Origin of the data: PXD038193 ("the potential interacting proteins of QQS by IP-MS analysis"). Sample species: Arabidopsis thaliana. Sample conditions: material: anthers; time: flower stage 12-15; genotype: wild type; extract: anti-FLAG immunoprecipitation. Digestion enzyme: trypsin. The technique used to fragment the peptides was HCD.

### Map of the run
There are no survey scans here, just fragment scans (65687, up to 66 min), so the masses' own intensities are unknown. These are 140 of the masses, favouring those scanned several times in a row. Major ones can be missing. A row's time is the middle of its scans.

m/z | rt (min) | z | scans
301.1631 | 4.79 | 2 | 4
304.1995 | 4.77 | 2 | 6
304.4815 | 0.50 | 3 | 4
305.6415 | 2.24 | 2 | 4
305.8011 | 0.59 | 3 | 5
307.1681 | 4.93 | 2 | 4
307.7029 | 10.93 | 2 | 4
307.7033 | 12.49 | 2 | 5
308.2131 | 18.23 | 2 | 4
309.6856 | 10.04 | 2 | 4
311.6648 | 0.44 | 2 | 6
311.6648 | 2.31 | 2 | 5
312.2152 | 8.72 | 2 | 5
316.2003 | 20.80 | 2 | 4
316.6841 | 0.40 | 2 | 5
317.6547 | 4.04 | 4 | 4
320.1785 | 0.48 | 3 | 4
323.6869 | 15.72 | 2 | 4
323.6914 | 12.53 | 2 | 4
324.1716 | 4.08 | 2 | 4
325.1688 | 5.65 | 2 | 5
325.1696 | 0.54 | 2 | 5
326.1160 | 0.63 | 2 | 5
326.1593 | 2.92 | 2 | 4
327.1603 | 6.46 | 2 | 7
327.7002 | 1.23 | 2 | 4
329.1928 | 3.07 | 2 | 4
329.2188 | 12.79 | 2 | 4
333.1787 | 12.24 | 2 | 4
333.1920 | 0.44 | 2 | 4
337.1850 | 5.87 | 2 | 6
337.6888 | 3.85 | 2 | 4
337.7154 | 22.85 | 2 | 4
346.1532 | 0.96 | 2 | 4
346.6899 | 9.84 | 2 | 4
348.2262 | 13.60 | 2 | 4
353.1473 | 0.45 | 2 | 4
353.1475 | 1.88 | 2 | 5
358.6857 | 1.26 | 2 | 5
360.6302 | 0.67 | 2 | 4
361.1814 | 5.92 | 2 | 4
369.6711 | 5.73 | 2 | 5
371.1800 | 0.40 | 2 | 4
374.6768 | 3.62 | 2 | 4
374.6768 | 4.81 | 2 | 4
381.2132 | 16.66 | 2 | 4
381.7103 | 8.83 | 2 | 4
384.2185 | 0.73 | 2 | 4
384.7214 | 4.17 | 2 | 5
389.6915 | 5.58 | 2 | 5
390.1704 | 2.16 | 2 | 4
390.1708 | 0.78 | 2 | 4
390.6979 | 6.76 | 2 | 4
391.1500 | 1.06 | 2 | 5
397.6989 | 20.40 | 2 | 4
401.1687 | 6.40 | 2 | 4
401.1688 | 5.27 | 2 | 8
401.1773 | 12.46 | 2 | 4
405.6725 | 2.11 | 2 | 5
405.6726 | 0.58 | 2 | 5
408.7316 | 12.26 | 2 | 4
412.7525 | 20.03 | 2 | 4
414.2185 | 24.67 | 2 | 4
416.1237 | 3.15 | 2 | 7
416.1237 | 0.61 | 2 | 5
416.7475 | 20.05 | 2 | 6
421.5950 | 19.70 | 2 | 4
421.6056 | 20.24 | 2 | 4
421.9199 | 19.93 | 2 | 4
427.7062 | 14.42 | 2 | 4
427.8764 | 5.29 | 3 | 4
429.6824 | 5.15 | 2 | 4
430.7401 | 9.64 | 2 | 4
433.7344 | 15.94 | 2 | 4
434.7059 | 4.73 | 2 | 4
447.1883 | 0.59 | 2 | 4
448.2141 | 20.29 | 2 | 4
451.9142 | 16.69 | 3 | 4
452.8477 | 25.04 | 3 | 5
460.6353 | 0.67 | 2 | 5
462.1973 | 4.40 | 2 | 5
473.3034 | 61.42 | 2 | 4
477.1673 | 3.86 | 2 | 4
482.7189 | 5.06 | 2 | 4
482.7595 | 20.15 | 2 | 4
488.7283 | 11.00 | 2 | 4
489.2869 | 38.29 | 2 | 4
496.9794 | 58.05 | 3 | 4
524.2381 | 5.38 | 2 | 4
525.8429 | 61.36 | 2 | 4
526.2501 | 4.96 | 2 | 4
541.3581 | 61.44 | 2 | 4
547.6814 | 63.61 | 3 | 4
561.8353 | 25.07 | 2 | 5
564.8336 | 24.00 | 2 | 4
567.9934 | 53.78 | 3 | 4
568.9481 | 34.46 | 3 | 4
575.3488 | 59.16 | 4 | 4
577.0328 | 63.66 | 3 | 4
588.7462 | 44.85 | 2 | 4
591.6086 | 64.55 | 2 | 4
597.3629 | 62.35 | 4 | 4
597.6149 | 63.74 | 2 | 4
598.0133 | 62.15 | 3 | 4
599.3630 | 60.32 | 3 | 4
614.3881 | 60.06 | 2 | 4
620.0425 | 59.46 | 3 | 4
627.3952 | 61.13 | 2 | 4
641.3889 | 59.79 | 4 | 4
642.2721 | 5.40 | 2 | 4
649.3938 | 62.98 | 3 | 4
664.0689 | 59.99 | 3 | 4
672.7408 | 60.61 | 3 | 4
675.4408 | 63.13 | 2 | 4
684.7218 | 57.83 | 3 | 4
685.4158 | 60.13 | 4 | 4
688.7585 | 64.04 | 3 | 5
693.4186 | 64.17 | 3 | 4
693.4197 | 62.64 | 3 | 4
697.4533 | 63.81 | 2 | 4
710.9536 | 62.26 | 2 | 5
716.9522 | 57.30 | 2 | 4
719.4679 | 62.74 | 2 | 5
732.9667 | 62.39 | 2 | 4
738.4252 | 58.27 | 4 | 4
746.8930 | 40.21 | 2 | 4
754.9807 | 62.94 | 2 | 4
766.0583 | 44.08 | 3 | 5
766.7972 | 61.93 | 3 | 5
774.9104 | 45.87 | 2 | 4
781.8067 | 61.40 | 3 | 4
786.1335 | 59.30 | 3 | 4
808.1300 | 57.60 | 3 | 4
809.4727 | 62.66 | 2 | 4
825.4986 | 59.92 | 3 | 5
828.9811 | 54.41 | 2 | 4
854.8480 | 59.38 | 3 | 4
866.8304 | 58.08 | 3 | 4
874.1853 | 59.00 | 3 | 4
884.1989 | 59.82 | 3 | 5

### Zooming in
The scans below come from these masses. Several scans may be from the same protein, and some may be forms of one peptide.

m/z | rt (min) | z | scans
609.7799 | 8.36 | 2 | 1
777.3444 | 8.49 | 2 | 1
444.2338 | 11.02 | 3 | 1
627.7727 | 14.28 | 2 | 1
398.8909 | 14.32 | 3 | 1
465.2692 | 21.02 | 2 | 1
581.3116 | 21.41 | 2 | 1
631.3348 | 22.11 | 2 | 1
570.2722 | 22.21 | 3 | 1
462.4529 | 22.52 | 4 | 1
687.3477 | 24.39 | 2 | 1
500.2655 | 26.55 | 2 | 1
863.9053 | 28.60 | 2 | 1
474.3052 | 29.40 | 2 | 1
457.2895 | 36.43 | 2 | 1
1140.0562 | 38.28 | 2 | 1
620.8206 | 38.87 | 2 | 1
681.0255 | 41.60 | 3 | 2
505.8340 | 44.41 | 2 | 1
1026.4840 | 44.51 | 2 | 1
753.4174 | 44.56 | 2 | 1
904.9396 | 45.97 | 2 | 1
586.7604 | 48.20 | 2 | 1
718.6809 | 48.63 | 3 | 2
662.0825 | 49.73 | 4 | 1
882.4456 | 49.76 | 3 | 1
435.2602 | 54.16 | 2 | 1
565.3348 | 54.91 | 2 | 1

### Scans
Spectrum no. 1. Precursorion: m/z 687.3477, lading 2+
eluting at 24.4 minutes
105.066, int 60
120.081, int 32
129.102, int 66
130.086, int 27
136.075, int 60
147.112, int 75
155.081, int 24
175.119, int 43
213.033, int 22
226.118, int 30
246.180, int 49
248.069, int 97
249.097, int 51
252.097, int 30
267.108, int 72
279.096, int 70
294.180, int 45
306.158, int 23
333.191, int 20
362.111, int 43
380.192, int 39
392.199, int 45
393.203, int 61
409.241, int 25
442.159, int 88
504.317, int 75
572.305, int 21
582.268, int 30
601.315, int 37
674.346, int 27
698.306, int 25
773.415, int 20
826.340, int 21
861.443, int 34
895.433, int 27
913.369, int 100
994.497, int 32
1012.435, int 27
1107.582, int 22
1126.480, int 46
First choice: EHIVGWYSTGPK
Certainty: 90%
Protein: 26S proteasome non-ATPase regulatory subunit 7 homolog B (RPN8B, Q9C774)
Ion assignments: 129.102 [y(1)-H2O] | 130.086 [y(1)-NH3] | 136.075 [immonium Y] | 147.112 [y(1)] | 249.097 [b(2)-H2O] | 267.108 [b(2)] | 380.192 [b(3)] | 895.433 [y(8)] | 994.497 [y(9)] | 1107.582 [y(10)]
Probably co-isolated: SC(cam)NVSEDFEMR (2+, m/z 687.28): 175.119 [y(1)] | 248.069 [b(2)] | 306.158 [y(2)] | 362.111 [b(3)] | 582.268 [y(4)] | 826.340 [y(6)] | 913.369 [y(7)] | 1012.435 [y(8)] | 1126.480 [y(9)]

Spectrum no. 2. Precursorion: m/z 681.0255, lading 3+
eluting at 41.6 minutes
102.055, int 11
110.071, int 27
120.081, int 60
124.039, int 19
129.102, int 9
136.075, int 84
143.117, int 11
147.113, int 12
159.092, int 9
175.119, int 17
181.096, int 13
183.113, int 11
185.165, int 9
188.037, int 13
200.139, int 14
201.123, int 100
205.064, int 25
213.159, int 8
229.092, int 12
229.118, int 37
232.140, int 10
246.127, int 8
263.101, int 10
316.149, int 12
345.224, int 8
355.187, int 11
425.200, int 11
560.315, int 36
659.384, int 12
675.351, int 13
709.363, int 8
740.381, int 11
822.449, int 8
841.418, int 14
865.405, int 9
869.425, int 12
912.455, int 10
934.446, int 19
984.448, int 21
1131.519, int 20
First choice: QVSHNLLLSHAYAVDAFR
Certainty: 55%
Protein: Beta-D-glucopyranosyl abscisate beta-glucosidase (BGLU18, Q9SE50), if the peptide is right
Ion assignments: 110.071 [immonium H] | 120.081 [immonium F] | 136.075 [immonium Y] | 175.119 [y(1)] | 200.139 [a(2)] | 675.351 [prec-NH3(3+)] | 709.363 [b(13)-NH3(2+)] | 841.418 [y(7)] | 912.455 [y(8)]

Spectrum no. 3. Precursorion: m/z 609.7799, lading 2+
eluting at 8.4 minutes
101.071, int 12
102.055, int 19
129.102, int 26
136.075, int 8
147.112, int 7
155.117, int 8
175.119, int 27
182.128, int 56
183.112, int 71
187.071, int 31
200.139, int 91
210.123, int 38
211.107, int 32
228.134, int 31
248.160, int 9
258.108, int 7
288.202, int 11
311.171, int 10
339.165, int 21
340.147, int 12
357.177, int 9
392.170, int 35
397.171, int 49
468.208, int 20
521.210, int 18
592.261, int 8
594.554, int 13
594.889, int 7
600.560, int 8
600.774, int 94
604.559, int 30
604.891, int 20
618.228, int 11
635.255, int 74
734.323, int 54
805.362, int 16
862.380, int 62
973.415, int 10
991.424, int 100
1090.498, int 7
First choice: QVEGAVNEGC(cam)R
Certainty: 99%
Protein: Beta-D-glucopyranosyl abscisate beta-glucosidase (BGLU18, Q9SE50) (or a close relative)
Ion assignments: 101.071 [a(1)] | 102.055 [immonium E] | 175.119 [y(1)] | 187.071 [int(EG)] | 200.139 [a(2)] | 210.123 [b(2)-H2O] | 211.107 [b(2)-NH3] | 228.134 [b(2)] | 258.108 [int(EGA)] | 339.165 [b(3)-H2O] | 340.147 [b(3)-NH3] | 357.177 [b(3)] | 392.170 [y(3)] | 397.171 [b(4)-NH3] | 468.208 [b(5)-NH3] | 521.210 [y(4)] | 600.774 [prec-H2O(2+)] | 618.228 [y(5)-NH3] | 635.255 [y(5)] | 734.323 [y(6)] | 805.362 [y(7)] | 862.380 [y(8)] | 973.415 [y(9)-H2O] | 991.424 [y(9)] | 1090.498 [y(10)]

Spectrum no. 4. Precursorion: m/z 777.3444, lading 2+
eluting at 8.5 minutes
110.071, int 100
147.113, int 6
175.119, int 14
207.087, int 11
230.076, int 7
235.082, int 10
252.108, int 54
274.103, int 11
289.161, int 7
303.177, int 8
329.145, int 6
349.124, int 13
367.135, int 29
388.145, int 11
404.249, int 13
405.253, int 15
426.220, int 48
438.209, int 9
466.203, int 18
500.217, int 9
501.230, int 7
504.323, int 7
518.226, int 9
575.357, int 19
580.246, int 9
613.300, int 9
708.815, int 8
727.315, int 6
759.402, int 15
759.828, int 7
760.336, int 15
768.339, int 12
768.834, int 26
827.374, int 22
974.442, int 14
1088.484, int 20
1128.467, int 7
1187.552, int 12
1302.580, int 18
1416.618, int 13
First choice: HNDVNFGTQDHNR
Certainty: 99%
Protein: Beta-D-glucopyranosyl abscisate beta-glucosidase (BGLU18, Q9SE50)
Ion assignments: 110.071 [immonium H] | 175.119 [y(1)] | 230.076 [int(ND)] | 235.082 [b(2)-NH3] | 252.108 [b(2)] | 289.161 [y(2)] | 329.145 [int(NDV)] | 349.124 [b(3)-H2O] | 367.135 [b(3)] | 426.220 [y(3)] | 438.209 [a(4)] | 466.203 [b(4)] | 580.246 [b(5)] | 708.815 [y(12)(2+)] | 727.315 [b(6)] | 768.339 [prec-H2O(2+)] | 768.834 [prec-NH3(2+)] | 827.374 [y(7)] | 974.442 [y(8)] | 1088.484 [y(9)] | 1128.467 [b(10)] | 1187.552 [y(10)] | 1302.580 [y(11)] | 1416.618 [y(12)]

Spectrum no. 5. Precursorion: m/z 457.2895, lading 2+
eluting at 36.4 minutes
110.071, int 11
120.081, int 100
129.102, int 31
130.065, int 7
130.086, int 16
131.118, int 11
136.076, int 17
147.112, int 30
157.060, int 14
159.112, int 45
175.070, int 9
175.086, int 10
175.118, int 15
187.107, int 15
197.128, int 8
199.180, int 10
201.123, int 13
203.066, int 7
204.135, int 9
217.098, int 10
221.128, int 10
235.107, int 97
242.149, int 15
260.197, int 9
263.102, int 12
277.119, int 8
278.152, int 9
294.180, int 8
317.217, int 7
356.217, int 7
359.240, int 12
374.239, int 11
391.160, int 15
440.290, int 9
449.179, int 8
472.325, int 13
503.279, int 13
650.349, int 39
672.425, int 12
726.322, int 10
First choice: LQILEIGK
Certainty: 55%
Other contenders: QLELLLGK (confidence 35%)
More than one sequence is compatible with the scan.
Protein: E3 ubiquitin-protein ligase JMJ24 (JMJ24, F4HZD1), if the peptide is right
Ion assignments for the leading candidate: 129.102 [y(1)-H2O] | 130.086 [y(1)-NH3] | 147.112 [y(1)] | 187.107 [y(2)-NH3] | 204.135 [y(2)] | 242.149 [b(2)] | 317.217 [y(3)] | 672.425 [y(6)]

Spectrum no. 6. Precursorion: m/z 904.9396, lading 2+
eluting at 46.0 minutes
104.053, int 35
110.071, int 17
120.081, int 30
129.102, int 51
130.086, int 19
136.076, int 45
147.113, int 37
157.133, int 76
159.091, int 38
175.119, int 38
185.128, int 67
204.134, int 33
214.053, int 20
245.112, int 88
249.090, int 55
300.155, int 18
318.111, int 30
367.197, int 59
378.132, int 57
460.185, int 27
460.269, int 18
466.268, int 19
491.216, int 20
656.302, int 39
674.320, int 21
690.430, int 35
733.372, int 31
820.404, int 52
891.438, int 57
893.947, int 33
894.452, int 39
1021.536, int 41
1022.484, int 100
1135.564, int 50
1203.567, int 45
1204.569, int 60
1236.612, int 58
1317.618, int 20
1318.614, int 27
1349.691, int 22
First choice: AAMGELTIMASGTDEALK
Certainty: 99%
Protein: Ketose-bisphosphate aldolase class-II family protein (At1g18270, F4IAP5)
Ion assignments: 104.053 [immonium M] | 129.102 [y(1)-H2O] | 130.086 [y(1)-NH3] | 147.113 [y(1)] | 300.155 [int(GEL)] | 318.111 [int(MGE)] | 460.185 [b(5)] | 656.302 [b(7)-H2O] | 674.320 [b(7)] | 733.372 [y(7)] | 820.404 [y(8)] | 891.438 [y(9)] | 1022.484 [y(10)] | 1135.564 [y(11)] | 1236.612 [y(12)] | 1349.691 [y(13)]

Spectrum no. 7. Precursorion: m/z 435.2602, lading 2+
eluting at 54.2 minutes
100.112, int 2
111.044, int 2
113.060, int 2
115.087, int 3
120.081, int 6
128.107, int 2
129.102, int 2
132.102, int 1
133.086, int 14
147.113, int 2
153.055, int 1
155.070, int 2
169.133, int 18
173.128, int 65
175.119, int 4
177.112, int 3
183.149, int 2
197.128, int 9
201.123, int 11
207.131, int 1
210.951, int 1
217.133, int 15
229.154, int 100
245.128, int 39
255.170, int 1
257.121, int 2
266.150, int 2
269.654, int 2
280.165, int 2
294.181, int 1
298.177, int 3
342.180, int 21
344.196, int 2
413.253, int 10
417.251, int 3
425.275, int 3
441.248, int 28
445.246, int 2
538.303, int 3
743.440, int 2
First choice: SLPFPVPL
Certainty: 95%
Protein: Ketose-bisphosphate aldolase class-II family protein (At1g18270, F4IAP5)
Ion assignments: 120.081 [immonium F] | 132.102 [y(1)] | 169.133 [int(PV-CO)] | 173.128 [a(2)] | 197.128 [int(PV)] | 201.123 [b(2)] | 217.133 [int(PF-CO)] | 229.154 [y(2)] | 245.128 [int(PF)] | 280.165 [b(3)-H2O] | 294.181 [int(PVP)] | 298.177 [b(3)] | 342.180 [int(PFP)] | 344.196 [int(FPV)] | 417.251 [a(4)] | 425.275 [y(4)] | 441.248 [int(PFPV)] | 445.246 [b(4)] | 538.303 [int(PFPVP)]

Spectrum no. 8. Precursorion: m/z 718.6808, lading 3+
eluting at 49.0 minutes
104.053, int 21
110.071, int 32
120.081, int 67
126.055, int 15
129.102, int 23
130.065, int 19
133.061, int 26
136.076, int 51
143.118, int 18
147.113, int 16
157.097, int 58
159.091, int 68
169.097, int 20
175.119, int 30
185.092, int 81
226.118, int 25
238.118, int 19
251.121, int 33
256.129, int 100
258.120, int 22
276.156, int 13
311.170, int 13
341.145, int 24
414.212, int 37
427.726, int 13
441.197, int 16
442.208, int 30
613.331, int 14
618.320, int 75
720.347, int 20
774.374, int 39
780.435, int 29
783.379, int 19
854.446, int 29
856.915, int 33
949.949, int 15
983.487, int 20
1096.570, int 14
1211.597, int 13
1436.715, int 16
First choice: SPAWFEPQDLEHVGGSIER
Certainty: 99%
Protein: Beta-D-glucopyranosyl abscisate beta-glucosidase (BGLU18, Q9SE50)
Ion assignments: 110.071 [immonium H] | 120.081 [immonium F] | 157.097 [a(2)] | 159.091 [immonium W] | 169.097 [int(PA)] | 175.119 [y(1)] | 185.092 [b(2)] | 226.118 [int(PQ)] | 238.118 [b(3)-H2O] | 256.129 [b(3)] | 341.145 [int(PQD)] | 414.212 [a(4)] | 427.726 [y(8)(2+)] | 442.208 [b(4)] | 618.320 [y(6)] | 774.374 [y(14)-H2O(2+)] | 783.379 [y(14)(2+)] | 854.446 [y(8)] | 856.915 [y(15)(2+)] | 949.949 [y(16)(2+)] | 983.487 [y(9)] | 1096.570 [y(10)] | 1211.597 [y(11)] | 1436.715 [y(13)]

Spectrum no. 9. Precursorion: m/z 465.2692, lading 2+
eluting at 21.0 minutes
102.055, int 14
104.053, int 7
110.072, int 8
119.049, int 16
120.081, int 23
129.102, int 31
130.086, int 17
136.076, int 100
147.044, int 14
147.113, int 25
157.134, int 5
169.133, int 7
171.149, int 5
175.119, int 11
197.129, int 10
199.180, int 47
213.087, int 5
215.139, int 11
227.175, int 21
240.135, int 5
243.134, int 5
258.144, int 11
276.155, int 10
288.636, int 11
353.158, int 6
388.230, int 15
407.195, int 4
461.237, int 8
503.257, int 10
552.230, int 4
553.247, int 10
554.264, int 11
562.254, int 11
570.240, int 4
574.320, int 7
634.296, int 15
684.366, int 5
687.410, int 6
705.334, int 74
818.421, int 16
First choice: ELLLNAEK
Certainty: 90%
Protein: Ketose-bisphosphate aldolase class-II family protein (At1g18270, F4IAP5)
Ion assignments: 102.055 [a(1)] | 129.102 [y(1)-H2O] | 130.086 [y(1)-NH3] | 147.113 [y(1)] | 215.139 [a(2)] | 243.134 [b(2)] | 258.144 [y(2)-H2O] | 276.155 [y(2)] | 461.237 [y(4)] | 574.320 [y(5)] | 687.410 [y(6)]
Probably co-isolated: ILAMDVNR (2+, m/z 466.26): 175.119 [y(1)] | 227.175 [b(2)] | 388.230 [y(3)] | 503.257 [y(4)] | 634.296 [y(5)] | 705.334 [y(6)] | 818.421 [y(7)]

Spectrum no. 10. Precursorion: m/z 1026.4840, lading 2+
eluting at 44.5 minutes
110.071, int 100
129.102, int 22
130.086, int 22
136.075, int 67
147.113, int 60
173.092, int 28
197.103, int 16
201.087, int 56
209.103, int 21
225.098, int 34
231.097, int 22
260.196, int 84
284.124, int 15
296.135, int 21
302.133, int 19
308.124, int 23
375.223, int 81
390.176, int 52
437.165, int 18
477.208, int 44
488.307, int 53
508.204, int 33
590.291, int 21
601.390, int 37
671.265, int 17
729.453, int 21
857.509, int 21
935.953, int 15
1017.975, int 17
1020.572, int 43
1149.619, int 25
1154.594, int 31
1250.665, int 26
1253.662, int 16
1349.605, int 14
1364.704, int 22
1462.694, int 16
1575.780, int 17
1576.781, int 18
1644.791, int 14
First choice: SGYEAYQVSHNLLLSHAY
Certainty: 90%
Protein: Beta-D-glucopyranosyl abscisate beta-glucosidase (BGLU18, Q9SE50)
Ion assignments: 110.071 [immonium H] | 136.075 [immonium Y] | 173.092 [int(EA-CO)] | 197.103 [int(SH-CO)] | 201.087 [int(EA)] | 209.103 [int(HA)] | 225.098 [int(SH)] | 296.135 [int(SHA)] | 308.124 [b(3)] | 390.176 [y(3)] | 437.165 [b(4)] | 477.208 [y(4)] | 508.204 [b(5)] | 590.291 [y(5)] | 671.265 [b(6)] | 935.953 [b(17)(2+)] | 1017.975 [prec-NH3(2+)] | 1154.594 [y(10)] | 1253.662 [y(11)] | 1349.605 [b(12)] | 1364.704 [y(12)-NH3] | 1462.694 [b(13)] | 1575.780 [b(14)] | 1576.781 [b(14)+i] | 1644.791 [b(15)-H2O]

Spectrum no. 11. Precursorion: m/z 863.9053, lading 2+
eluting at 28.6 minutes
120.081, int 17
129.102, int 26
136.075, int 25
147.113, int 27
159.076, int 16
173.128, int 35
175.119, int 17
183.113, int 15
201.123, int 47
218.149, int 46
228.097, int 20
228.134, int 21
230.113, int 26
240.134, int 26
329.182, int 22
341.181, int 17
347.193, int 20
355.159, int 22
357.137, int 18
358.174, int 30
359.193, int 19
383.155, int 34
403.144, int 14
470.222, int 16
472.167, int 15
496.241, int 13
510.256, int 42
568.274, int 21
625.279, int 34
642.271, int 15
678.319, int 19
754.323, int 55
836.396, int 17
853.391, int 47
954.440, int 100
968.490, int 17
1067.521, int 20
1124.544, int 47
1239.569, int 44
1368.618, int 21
First choice: LSGTEDGLTVEDYEAK
Certainty: 99%
Protein: Ketose-bisphosphate aldolase class-II family protein (At1g18270, F4IAP5)
Ion assignments: 129.102 [y(1)-H2O] | 136.075 [immonium Y] | 147.113 [y(1)] | 159.076 [int(GT)] | 173.128 [a(2)] | 183.113 [b(2)-H2O] | 201.123 [b(2)] | 218.149 [y(2)] | 240.134 [b(3)-H2O] | 329.182 [y(3)-H2O] | 341.181 [b(4)-H2O] | 347.193 [y(3)] | 359.193 [b(4)] | 403.144 [int(GTED)] | 470.222 [b(5)-H2O] | 510.256 [y(4)] | 625.279 [y(5)] | 642.271 [b(7)-H2O] | 754.323 [y(6)] | 853.391 [y(7)] | 954.440 [y(8)] | 1067.521 [y(9)] | 1124.544 [y(10)] | 1239.569 [y(11)] | 1368.618 [y(12)]

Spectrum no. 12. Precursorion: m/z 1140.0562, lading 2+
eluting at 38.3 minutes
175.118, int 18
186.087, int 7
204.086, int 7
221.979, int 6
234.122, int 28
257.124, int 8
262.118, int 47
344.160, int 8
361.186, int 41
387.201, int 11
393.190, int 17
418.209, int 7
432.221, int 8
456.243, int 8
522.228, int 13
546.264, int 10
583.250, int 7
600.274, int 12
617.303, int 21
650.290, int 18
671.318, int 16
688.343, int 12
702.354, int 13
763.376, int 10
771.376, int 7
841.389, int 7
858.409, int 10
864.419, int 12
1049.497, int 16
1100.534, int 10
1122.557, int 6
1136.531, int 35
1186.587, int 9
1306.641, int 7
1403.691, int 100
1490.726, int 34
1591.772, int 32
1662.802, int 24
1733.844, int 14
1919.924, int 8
First choice: NFVGQAATSPGISGQTIQESMR
Certainty: 99%
Protein: 2-oxoglutarate dehydrogenase, mitochondrial (At3g55410, F4IWV2)
Ion assignments: 175.118 [y(1)] | 186.087 [int(GQ)] | 234.122 [a(2)] | 257.124 [int(GQA)] | 262.118 [b(2)] | 344.160 [b(3)-NH3] | 361.186 [b(3)] | 393.190 [y(3)] | 418.209 [b(4)] | 432.221 [int(FVGQ)] | 522.228 [y(4)] | 546.264 [b(5)] | 600.274 [b(6)-NH3] | 617.303 [b(6)] | 650.290 [y(5)] | 671.318 [b(7)-NH3] | 688.343 [b(7)] | 702.354 [y(13)(2+)] | 763.376 [y(6)] | 771.376 [b(8)-H2O] | 858.409 [b(9)-H2O] | 864.419 [y(7)] | 1049.497 [y(9)] | 1136.531 [y(10)] | 1306.641 [y(12)] | 1403.691 [y(13)] | 1490.726 [y(14)] | 1591.772 [y(15)] | 1662.802 [y(16)] | 1733.844 [y(17)]

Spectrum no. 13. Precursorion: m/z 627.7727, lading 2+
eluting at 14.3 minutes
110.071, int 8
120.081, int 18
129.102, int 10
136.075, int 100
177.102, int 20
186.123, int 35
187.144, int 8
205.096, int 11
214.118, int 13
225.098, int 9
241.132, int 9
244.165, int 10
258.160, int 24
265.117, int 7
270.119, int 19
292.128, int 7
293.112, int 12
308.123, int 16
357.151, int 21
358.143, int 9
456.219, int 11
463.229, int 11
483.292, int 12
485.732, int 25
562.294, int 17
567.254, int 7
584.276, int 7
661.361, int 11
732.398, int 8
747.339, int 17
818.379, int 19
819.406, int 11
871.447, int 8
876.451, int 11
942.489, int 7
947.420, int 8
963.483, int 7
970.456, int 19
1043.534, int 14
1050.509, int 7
First choice: SGYEAYQVSHN
Certainty: 99%
Protein: Beta-D-glucopyranosyl abscisate beta-glucosidase (BGLU18, Q9SE50)
Ion assignments: 110.071 [immonium H] | 136.075 [immonium Y] | 270.119 [y(2)] | 308.123 [b(3)] | 357.151 [y(3)] | 456.219 [y(4)] | 567.254 [y(5)-NH3] | 584.276 [y(5)] | 747.339 [y(6)] | 818.379 [y(7)] | 947.420 [y(8)]

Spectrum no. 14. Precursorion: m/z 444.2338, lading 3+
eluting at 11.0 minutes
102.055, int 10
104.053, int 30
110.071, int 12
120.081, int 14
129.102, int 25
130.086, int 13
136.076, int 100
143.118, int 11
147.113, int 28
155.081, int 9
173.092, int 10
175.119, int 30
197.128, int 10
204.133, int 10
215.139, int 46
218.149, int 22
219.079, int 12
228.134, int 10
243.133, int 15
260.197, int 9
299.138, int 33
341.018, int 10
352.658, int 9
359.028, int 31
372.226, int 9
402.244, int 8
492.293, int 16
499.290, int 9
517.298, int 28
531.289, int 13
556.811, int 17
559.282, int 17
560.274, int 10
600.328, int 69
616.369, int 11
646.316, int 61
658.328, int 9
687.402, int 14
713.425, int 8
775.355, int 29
First choice: MSENRPVQTLR
Certainty: 99%
Protein: 2-oxoglutarate dehydrogenase, mitochondrial (At3g55410, F4IWV2)
Ion assignments: 102.055 [immonium E] | 104.053 [immonium M] | 175.119 [y(1)] | 219.079 [b(2)] | 372.226 [y(3)-NH3] | 492.293 [y(8)(2+)] | 556.811 [y(9)(2+)] | 600.328 [y(10)(2+)] | 616.369 [y(5)] | 713.425 [y(6)]

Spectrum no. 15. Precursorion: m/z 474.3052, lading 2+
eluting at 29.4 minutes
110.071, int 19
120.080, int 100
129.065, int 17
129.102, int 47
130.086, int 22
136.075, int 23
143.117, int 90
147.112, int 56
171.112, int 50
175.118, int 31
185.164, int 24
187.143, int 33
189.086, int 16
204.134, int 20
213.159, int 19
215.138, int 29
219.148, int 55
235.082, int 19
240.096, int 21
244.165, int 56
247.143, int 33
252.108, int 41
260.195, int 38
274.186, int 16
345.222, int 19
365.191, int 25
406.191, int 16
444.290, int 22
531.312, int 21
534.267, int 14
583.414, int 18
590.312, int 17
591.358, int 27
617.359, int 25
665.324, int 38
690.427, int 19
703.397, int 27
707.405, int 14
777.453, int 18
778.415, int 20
First choice: NHIPLLLK
Certainty: 95%
Protein: Ketose-bisphosphate aldolase class-II family protein (At1g18270, F4IAP5)
Ion assignments: 110.071 [immonium H] | 129.102 [y(1)-H2O] | 130.086 [y(1)-NH3] | 147.112 [y(1)] | 235.082 [b(2)-NH3] | 252.108 [b(2)] | 260.195 [y(2)] | 365.191 [b(3)] | 583.414 [y(5)]

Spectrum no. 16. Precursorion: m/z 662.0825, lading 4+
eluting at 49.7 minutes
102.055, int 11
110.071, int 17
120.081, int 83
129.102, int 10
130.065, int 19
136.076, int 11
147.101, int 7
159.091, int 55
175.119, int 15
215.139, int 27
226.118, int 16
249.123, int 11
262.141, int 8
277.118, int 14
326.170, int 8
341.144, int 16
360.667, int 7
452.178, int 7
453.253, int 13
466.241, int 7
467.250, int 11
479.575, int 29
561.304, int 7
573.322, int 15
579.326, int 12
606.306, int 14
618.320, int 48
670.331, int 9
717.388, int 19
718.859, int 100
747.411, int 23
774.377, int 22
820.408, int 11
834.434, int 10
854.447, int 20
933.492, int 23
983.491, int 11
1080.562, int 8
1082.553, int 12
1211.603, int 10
Against scan 8, the neutral mass is about 491.28 Da heavier. The peaks in common include that scan's y(1), y(6), y(8), y(9) and y(11). Moved by the same mass: that scan's b(3) to 747.411 (b(8) here), b(4) to 933.492 (b(9) here).
First choice: IGIAHSPAWFEPQDLEHVGGSIER
Certainty: 99%
Protein: Beta-D-glucopyranosyl abscisate beta-glucosidase (BGLU18, Q9SE50)
Ion assignments: 102.055 [immonium E] | 110.071 [immonium H] | 120.081 [immonium F] | 159.091 [immonium W] | 175.119 [y(1)] | 226.118 [int(PQ)] | 249.123 [int(FE-CO)] | 277.118 [int(FE)] | 341.144 [int(PQD)] | 467.250 [b(9)(2+)] | 479.575 [y(13)(3+)] | 561.304 [y(5)] | 579.326 [b(6)] | 606.306 [y(11)(2+)] | 618.320 [y(6)] | 670.331 [y(12)(2+)] | 717.388 [y(7)] | 718.859 [y(13)(2+)] | 747.411 [b(8)] | 774.377 [y(14)-H2O(2+)] | 854.447 [y(8)] | 933.492 [b(9)] | 983.491 [y(9)] | 1080.562 [b(10)] | 1211.603 [y(11)]

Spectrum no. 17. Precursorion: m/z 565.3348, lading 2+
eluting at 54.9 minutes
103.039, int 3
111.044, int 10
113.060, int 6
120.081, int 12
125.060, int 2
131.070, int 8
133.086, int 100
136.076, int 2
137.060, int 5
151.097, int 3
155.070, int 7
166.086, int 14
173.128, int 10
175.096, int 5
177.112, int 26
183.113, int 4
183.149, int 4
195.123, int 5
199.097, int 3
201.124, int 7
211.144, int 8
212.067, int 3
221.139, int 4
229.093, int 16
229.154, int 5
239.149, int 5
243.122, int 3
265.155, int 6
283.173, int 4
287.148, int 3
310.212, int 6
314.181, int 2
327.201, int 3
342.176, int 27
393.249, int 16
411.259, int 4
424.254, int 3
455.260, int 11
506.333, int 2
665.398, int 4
First choice: NNIIPLVTVF
Certainty: 99%
Protein: Beta-D-glucopyranosyl abscisate beta-glucosidase (BGLU18, Q9SE50)
Ion assignments: 120.081 [immonium F] | 166.086 [y(1)] | 212.067 [b(2)-NH3] | 229.093 [b(2)] | 265.155 [y(2)] | 310.212 [int(PLV)] | 314.181 [a(3)] | 342.176 [b(3)] | 411.259 [int(PLVT)] | 455.260 [b(4)] | 665.398 [b(6)]

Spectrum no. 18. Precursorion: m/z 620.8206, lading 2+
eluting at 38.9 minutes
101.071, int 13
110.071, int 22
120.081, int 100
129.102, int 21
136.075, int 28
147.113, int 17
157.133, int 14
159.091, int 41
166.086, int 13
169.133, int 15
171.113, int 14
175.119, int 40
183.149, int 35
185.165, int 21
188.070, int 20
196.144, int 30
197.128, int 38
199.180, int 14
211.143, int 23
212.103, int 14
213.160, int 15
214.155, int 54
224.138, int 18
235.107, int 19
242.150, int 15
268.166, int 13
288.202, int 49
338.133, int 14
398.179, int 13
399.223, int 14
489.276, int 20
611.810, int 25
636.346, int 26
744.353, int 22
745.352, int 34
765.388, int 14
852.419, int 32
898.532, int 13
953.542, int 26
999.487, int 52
First choice: QIFSEFSGGIR
Certainty: 99%
Protein: 2-oxoglutarate dehydrogenase, mitochondrial (At3g55410, F4IWV2)
Ion assignments: 101.071 [a(1)] | 120.081 [immonium F] | 171.113 [int(GI)] | 175.119 [y(1)] | 214.155 [a(2)] | 224.138 [b(2)-H2O] | 235.107 [int(FS)] | 242.150 [b(2)] | 288.202 [y(2)] | 489.276 [y(5)] | 611.810 [prec-H2O(2+)] | 636.346 [y(6)] | 765.388 [y(7)] | 852.419 [y(8)] | 999.487 [y(9)]

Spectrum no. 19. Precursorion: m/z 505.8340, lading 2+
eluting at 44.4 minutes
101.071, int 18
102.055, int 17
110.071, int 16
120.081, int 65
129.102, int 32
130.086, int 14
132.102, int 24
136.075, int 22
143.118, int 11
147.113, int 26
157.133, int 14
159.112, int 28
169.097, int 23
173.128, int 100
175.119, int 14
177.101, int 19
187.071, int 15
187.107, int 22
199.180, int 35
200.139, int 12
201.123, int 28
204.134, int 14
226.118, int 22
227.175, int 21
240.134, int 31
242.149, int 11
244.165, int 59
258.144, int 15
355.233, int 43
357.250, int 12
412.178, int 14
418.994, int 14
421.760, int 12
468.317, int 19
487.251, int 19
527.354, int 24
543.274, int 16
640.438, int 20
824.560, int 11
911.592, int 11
First choice: VSALIGIIPK
Certainty: 99%
Protein: Ketose-bisphosphate aldolase class-II family protein (At1g18270, F4IAP5)
Ion assignments: 129.102 [y(1)-H2O] | 130.086 [y(1)-NH3] | 147.113 [y(1)] | 159.112 [a(2)] | 169.097 [b(2)-H2O] | 187.107 [b(2)] | 240.134 [b(3)-H2O] | 244.165 [y(2)] | 258.144 [b(3)] | 355.233 [int(ALIG)] | 357.250 [y(3)] | 527.354 [y(5)] | 640.438 [y(6)] | 824.560 [y(8)] | 911.592 [y(9)]

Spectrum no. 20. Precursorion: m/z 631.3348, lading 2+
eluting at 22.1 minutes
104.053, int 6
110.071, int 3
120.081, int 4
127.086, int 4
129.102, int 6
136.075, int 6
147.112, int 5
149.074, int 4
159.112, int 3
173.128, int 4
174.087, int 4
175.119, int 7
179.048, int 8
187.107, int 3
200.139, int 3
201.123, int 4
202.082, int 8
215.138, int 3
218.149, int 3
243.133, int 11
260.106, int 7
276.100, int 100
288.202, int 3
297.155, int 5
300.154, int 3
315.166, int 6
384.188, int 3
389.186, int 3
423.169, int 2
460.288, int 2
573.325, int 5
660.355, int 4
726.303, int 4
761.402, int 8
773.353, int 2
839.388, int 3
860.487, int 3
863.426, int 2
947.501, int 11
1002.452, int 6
First choice: NSLSVTSPESIK
Certainty: 99%
Protein: Vacuolar-sorting receptor 3 (VSR3, O80977) (or a close relative)
Ion assignments: 129.102 [y(1)-H2O] | 147.112 [y(1)] | 174.087 [a(2)] | 202.082 [b(2)] | 297.155 [b(3)-H2O] | 315.166 [b(3)] | 384.188 [b(4)-H2O] | 573.325 [y(5)] | 660.355 [y(6)] | 761.402 [y(7)] | 947.501 [y(9)]

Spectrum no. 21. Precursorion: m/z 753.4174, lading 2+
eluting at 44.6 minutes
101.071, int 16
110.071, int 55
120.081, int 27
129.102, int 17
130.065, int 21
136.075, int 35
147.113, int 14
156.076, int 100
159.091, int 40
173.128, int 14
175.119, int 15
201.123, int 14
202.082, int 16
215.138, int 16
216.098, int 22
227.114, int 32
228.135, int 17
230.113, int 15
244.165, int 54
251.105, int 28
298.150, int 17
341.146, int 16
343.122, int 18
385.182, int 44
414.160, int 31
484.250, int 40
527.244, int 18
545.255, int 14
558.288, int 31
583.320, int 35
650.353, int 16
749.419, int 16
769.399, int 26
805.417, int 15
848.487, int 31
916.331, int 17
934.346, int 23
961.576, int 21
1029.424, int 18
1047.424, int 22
First choice: ESSGALIVVGSYVPK
Certainty: 90%
Protein: Ketose-bisphosphate aldolase class-II family protein (At1g18270, F4IAP5)
Ion assignments: 129.102 [y(1)-H2O] | 136.075 [immonium Y] | 147.113 [y(1)] | 216.098 [int(SGA)] | 244.165 [y(2)] | 343.122 [b(4)-H2O] | 414.160 [b(5)-H2O] | 527.244 [b(6)-H2O] | 545.255 [b(6)] | 650.353 [y(6)] | 749.419 [y(7)] | 848.487 [y(8)] | 961.576 [y(9)]

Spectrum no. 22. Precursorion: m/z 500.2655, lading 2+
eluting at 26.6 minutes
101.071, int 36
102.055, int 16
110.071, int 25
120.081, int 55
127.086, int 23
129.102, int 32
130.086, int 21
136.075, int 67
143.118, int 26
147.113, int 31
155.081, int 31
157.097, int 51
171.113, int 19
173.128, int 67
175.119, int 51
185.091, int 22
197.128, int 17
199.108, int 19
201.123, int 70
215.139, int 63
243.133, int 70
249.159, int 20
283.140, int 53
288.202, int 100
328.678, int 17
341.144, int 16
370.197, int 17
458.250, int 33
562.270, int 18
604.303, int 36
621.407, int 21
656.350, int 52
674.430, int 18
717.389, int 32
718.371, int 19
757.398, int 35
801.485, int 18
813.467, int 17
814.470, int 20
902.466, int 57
First choice: IETPTPWR
Certainty: 99%
Protein: 2-oxoglutarate dehydrogenase, mitochondrial (At3g55410, F4IWV2)
Ion assignments: 102.055 [immonium E] | 175.119 [y(1)] | 215.139 [a(2)] | 243.133 [b(2)] | 328.678 [y(5)(2+)] | 370.197 [y(6)-H2O(2+)] | 458.250 [y(3)] | 656.350 [y(5)] | 757.398 [y(6)]

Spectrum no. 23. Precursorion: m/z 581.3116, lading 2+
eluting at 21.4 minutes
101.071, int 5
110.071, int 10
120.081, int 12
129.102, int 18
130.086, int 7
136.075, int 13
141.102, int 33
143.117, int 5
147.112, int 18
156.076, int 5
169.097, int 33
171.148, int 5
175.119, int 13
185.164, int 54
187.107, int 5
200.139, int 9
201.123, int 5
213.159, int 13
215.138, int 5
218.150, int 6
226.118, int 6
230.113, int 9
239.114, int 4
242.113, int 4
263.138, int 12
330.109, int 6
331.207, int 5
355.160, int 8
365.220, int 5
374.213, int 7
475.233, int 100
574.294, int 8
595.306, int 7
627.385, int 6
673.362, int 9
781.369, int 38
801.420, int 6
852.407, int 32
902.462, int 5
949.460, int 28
First choice: LVPAGETEFAK
Certainty: 99%
Protein: Ketose-bisphosphate aldolase class-II family protein (At1g18270, F4IAP5)
Ion assignments: 120.081 [immonium F] | 129.102 [y(1)-H2O] | 130.086 [y(1)-NH3] | 141.102 [int(PA-CO)] | 147.112 [y(1)] | 169.097 [int(PA)] | 185.164 [a(2)] | 200.139 [y(2)-H2O] | 201.123 [y(2)-NH3] | 213.159 [b(2)] | 218.150 [y(2)] | 226.118 [int(PAG)] | 355.160 [int(PAGE)] | 365.220 [y(3)] | 475.233 [y(9)(2+)] | 595.306 [y(5)] | 781.369 [y(7)] | 852.407 [y(8)] | 949.460 [y(9)]

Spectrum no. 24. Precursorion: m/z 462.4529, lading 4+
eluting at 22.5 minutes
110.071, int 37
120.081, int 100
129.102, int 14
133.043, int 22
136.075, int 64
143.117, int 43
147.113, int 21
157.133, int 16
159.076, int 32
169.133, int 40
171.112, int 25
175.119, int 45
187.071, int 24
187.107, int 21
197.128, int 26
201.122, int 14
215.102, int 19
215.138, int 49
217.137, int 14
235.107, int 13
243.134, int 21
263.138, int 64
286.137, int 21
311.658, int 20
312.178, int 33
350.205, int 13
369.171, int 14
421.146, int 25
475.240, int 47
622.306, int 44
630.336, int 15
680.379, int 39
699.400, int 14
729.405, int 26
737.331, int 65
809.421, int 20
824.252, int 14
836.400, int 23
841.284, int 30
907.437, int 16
First choice: C(cam)ENHNADVAVDFYHR
Certainty: 99%
Protein: Beta-D-glucopyranosyl abscisate beta-glucosidase (BGLU18, Q9SE50)
Ion assignments: 110.071 [immonium H] | 120.081 [immonium F] | 133.043 [a(1)] | 136.075 [immonium Y] | 143.117 [int(VA-CO)] | 159.076 [int(AD-CO)] | 171.112 [int(VA)] | 175.119 [y(1)] | 187.071 [int(AD)] | 187.107 [int(DV-CO)] | 215.102 [int(DV)] | 286.137 [int(ADV)] | 311.658 [y(4)(2+)] | 312.178 [y(2)] | 369.171 [y(5)(2+)] | 421.146 [b(7)(2+)] | 475.240 [y(3)] | 622.306 [y(4)] | 737.331 [y(5)] | 824.252 [b(7)-NH3] | 836.400 [y(6)] | 841.284 [b(7)] | 907.437 [y(7)]

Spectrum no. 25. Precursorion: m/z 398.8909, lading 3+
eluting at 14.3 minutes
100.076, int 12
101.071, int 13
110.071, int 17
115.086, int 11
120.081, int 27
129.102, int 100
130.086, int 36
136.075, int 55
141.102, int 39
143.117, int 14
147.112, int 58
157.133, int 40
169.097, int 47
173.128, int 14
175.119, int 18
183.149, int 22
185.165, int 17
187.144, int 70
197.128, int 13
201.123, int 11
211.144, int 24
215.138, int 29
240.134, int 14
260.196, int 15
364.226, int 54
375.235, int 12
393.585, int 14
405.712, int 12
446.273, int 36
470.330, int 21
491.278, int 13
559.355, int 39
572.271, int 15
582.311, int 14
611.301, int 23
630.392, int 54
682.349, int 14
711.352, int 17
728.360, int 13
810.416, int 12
First choice: ATLVVEGNHVR
Certainty: 70%
Other contenders: AKFGSVMDVLK (confidence 10%)
More than one sequence is compatible with the scan.
Protein: 2-oxoglutarate dehydrogenase, mitochondrial (At3g55410, F4IWV2), if the peptide is right
Ion assignments for the leading candidate: 110.071 [immonium H] | 175.119 [y(1)] | 405.712 [y(7)(2+)] | 582.311 [y(5)] | 711.352 [y(6)] | 810.416 [y(7)]

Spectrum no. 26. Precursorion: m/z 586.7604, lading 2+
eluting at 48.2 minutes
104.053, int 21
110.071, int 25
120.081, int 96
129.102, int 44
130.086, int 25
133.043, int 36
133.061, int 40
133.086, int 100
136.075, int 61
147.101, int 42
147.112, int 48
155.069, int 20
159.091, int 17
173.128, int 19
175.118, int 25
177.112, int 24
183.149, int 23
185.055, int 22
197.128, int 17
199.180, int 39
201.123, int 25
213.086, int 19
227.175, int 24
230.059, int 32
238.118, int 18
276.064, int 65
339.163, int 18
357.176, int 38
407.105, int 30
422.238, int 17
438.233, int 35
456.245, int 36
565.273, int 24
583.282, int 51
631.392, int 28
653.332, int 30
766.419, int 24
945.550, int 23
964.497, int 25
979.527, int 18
First choice: C(cam)DMLMEFVK
Certainty: 99%
Protein: Vacuolar-sorting receptor 3 (VSR3, O80977) (or a close relative)
Ion assignments: 104.053 [immonium M] | 120.081 [immonium F] | 129.102 [y(1)-H2O] | 130.086 [y(1)-NH3] | 133.043 [a(1)] | 147.112 [y(1)] | 276.064 [b(2)] | 407.105 [b(3)] | 653.332 [y(5)] | 766.419 [y(6)]

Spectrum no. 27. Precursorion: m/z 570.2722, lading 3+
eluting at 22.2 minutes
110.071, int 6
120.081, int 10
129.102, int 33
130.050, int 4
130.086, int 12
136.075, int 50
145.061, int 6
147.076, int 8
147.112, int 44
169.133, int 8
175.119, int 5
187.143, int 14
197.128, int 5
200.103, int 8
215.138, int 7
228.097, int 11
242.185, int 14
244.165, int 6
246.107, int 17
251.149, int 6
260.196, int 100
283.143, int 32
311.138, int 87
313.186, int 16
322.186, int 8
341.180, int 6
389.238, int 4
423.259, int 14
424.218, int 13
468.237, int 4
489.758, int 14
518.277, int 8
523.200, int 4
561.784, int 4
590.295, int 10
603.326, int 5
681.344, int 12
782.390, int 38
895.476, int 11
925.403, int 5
First choice: HLAPTTYGDYPQSMK
Certainty: 90%
Protein: Beta-D-glucopyranosyl abscisate beta-glucosidase (BGLU18, Q9SE50)
Ion assignments: 110.071 [immonium H] | 129.102 [y(1)-H2O] | 130.086 [y(1)-NH3] | 136.075 [immonium Y] | 147.112 [y(1)] | 251.149 [b(2)] | 322.186 [b(3)] | 590.295 [y(5)] | 603.326 [b(6)-H2O] | 925.403 [y(8)]

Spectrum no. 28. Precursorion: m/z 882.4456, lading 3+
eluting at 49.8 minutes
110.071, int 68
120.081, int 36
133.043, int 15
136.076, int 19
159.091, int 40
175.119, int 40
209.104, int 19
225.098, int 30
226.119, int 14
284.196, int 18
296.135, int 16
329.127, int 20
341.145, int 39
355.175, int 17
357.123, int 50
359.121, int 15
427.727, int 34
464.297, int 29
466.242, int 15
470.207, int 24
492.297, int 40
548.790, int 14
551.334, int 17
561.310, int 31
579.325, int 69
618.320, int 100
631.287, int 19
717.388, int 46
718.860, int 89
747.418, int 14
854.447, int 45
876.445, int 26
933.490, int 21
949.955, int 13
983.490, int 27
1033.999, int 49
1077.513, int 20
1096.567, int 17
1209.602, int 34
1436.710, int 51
The same neutral mass as scan 16, in a different charge state and at about the same time. Shared peaks include scan 16's b(8), b(9), y(1), y(6), y(7), y(8), y(9) and y(13)(2+).
First choice: IGIAHSPAWFEPQDLEHVGGSIER
Certainty: 99%
Protein: Beta-D-glucopyranosyl abscisate beta-glucosidase (BGLU18, Q9SE50)
Ion assignments: 110.071 [immonium H] | 120.081 [immonium F] | 159.091 [immonium W] | 175.119 [y(1)] | 209.104 [int(AH)] | 225.098 [int(HS)] | 226.119 [int(PQ)] | 284.196 [b(3)] | 296.135 [int(AHS)] | 341.145 [int(PQD)] | 355.175 [int(PAW)] | 427.727 [y(8)(2+)] | 464.297 [a(5)] | 492.297 [b(5)] | 548.790 [y(10)(2+)] | 551.334 [a(6)] | 579.325 [b(6)] | 618.320 [y(6)] | 631.287 [int(PAWFE)] | 717.388 [y(7)] | 718.860 [y(13)(2+)] | 747.418 [b(8)] | 854.447 [y(8)] | 876.445 [prec-H2O(3+)] | 933.490 [b(9)] | 949.955 [y(16)(2+)] | 983.490 [y(9)] | 1033.999 [y(18)(2+)] | 1077.513 [y(19)(2+)] | 1096.567 [y(10)] | 1209.602 [b(11)] | 1436.710 [y(13)]

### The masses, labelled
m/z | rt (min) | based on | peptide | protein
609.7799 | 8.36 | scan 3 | QVEGAVNEGC(cam)R | BGLU18 (or a close relative)
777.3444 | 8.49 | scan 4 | HNDVNFGTQDHNR | BGLU18
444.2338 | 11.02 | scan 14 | MSENRPVQTLR | 2-oxoglutarate dehydrogenase, mitochondrial (F4IWV2)
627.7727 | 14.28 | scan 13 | SGYEAYQVSHN | BGLU18
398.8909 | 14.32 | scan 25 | ATLVVEGNHVR (uncertain) | 2-oxoglutarate dehydrogenase, mitochondrial (F4IWV2), if the peptide is right
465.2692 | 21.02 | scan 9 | ELLLNAEK | Ketose-bisphosphate aldolase class-II family protein (F4IAP5)
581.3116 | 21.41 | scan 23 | LVPAGETEFAK | Ketose-bisphosphate aldolase class-II family protein (F4IAP5)
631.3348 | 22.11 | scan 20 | NSLSVTSPESIK | VSR3 (or a close relative)
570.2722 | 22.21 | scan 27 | HLAPTTYGDYPQSMK | BGLU18
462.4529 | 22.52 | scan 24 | C(cam)ENHNADVAVDFYHR | BGLU18
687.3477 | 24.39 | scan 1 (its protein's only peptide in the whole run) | EHIVGWYSTGPK | RPN8B (rests on one peptide)
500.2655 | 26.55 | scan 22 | IETPTPWR | 2-oxoglutarate dehydrogenase, mitochondrial (F4IWV2)
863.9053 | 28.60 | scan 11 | LSGTEDGLTVEDYEAK | Ketose-bisphosphate aldolase class-II family protein (F4IAP5)
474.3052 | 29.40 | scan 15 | NHIPLLLK | Ketose-bisphosphate aldolase class-II family protein (F4IAP5)
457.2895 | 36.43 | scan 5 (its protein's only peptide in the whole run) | LQILEIGK (uncertain) | JMJ24, if the peptide is right (rests on one peptide)
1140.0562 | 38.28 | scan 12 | NFVGQAATSPGISGQTIQESMR | 2-oxoglutarate dehydrogenase, mitochondrial (F4IWV2)
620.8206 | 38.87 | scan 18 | QIFSEFSGGIR | 2-oxoglutarate dehydrogenase, mitochondrial (F4IWV2)
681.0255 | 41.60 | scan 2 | QVSHNLLLSHAYAVDAFR (uncertain) | BGLU18, if the peptide is right
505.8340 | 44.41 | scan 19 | VSALIGIIPK | Ketose-bisphosphate aldolase class-II family protein (F4IAP5)
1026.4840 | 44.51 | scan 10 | SGYEAYQVSHNLLLSHAY | BGLU18
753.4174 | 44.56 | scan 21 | ESSGALIVVGSYVPK | Ketose-bisphosphate aldolase class-II family protein (F4IAP5)
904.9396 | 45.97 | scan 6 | AAMGELTIMASGTDEALK | Ketose-bisphosphate aldolase class-II family protein (F4IAP5)
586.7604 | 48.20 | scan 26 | C(cam)DMLMEFVK | VSR3 (or a close relative)
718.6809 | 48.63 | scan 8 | SPAWFEPQDLEHVGGSIER | BGLU18
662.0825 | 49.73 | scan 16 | IGIAHSPAWFEPQDLEHVGGSIER | BGLU18
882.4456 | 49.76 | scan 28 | IGIAHSPAWFEPQDLEHVGGSIER | BGLU18
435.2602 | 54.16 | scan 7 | SLPFPVPL | Ketose-bisphosphate aldolase class-II family protein (F4IAP5)
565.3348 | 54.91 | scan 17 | NNIIPLVTVF | BGLU18

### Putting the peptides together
- Scans 3, 4, 8, 10, 13, 16, 17, 24, 27 and 28: 9 peptides of Beta-D-glucopyranosyl abscisate beta-glucosidase (BGLU18, Q9SE50). These scans cover residues 58-68, 84-98, 151-160, 242-259, 275-298, 307-321 and 433-445 of its 528 residues. 1 of the peptides could also come from a close relative. Scan 2 may belong here too.
- Scans 6, 7, 9, 11, 15, 19, 21 and 23: 8 peptides of Ketose-bisphosphate aldolase class-II family protein (At1g18270, F4IAP5). These scans cover residues 222-229, 253-260, 450-467, 787-797, 910-919, 932-946, 1120-1127 and 1249-1264 of its 1393 residues.
- Scans 12, 14, 18 and 22: 4 peptides of 2-oxoglutarate dehydrogenase, mitochondrial (At3g55410, F4IWV2). These scans cover residues 99-120, 179-189, 223-230 and 313-323 of its 1017 residues. Scan 25 may belong here too.
- Scans 20 and 26: 2 peptides of Vacuolar-sorting receptor 3 (VSR3, O80977). These scans cover residues 31-42 and 207-215 of its 628 residues. Each could also come from a close relative.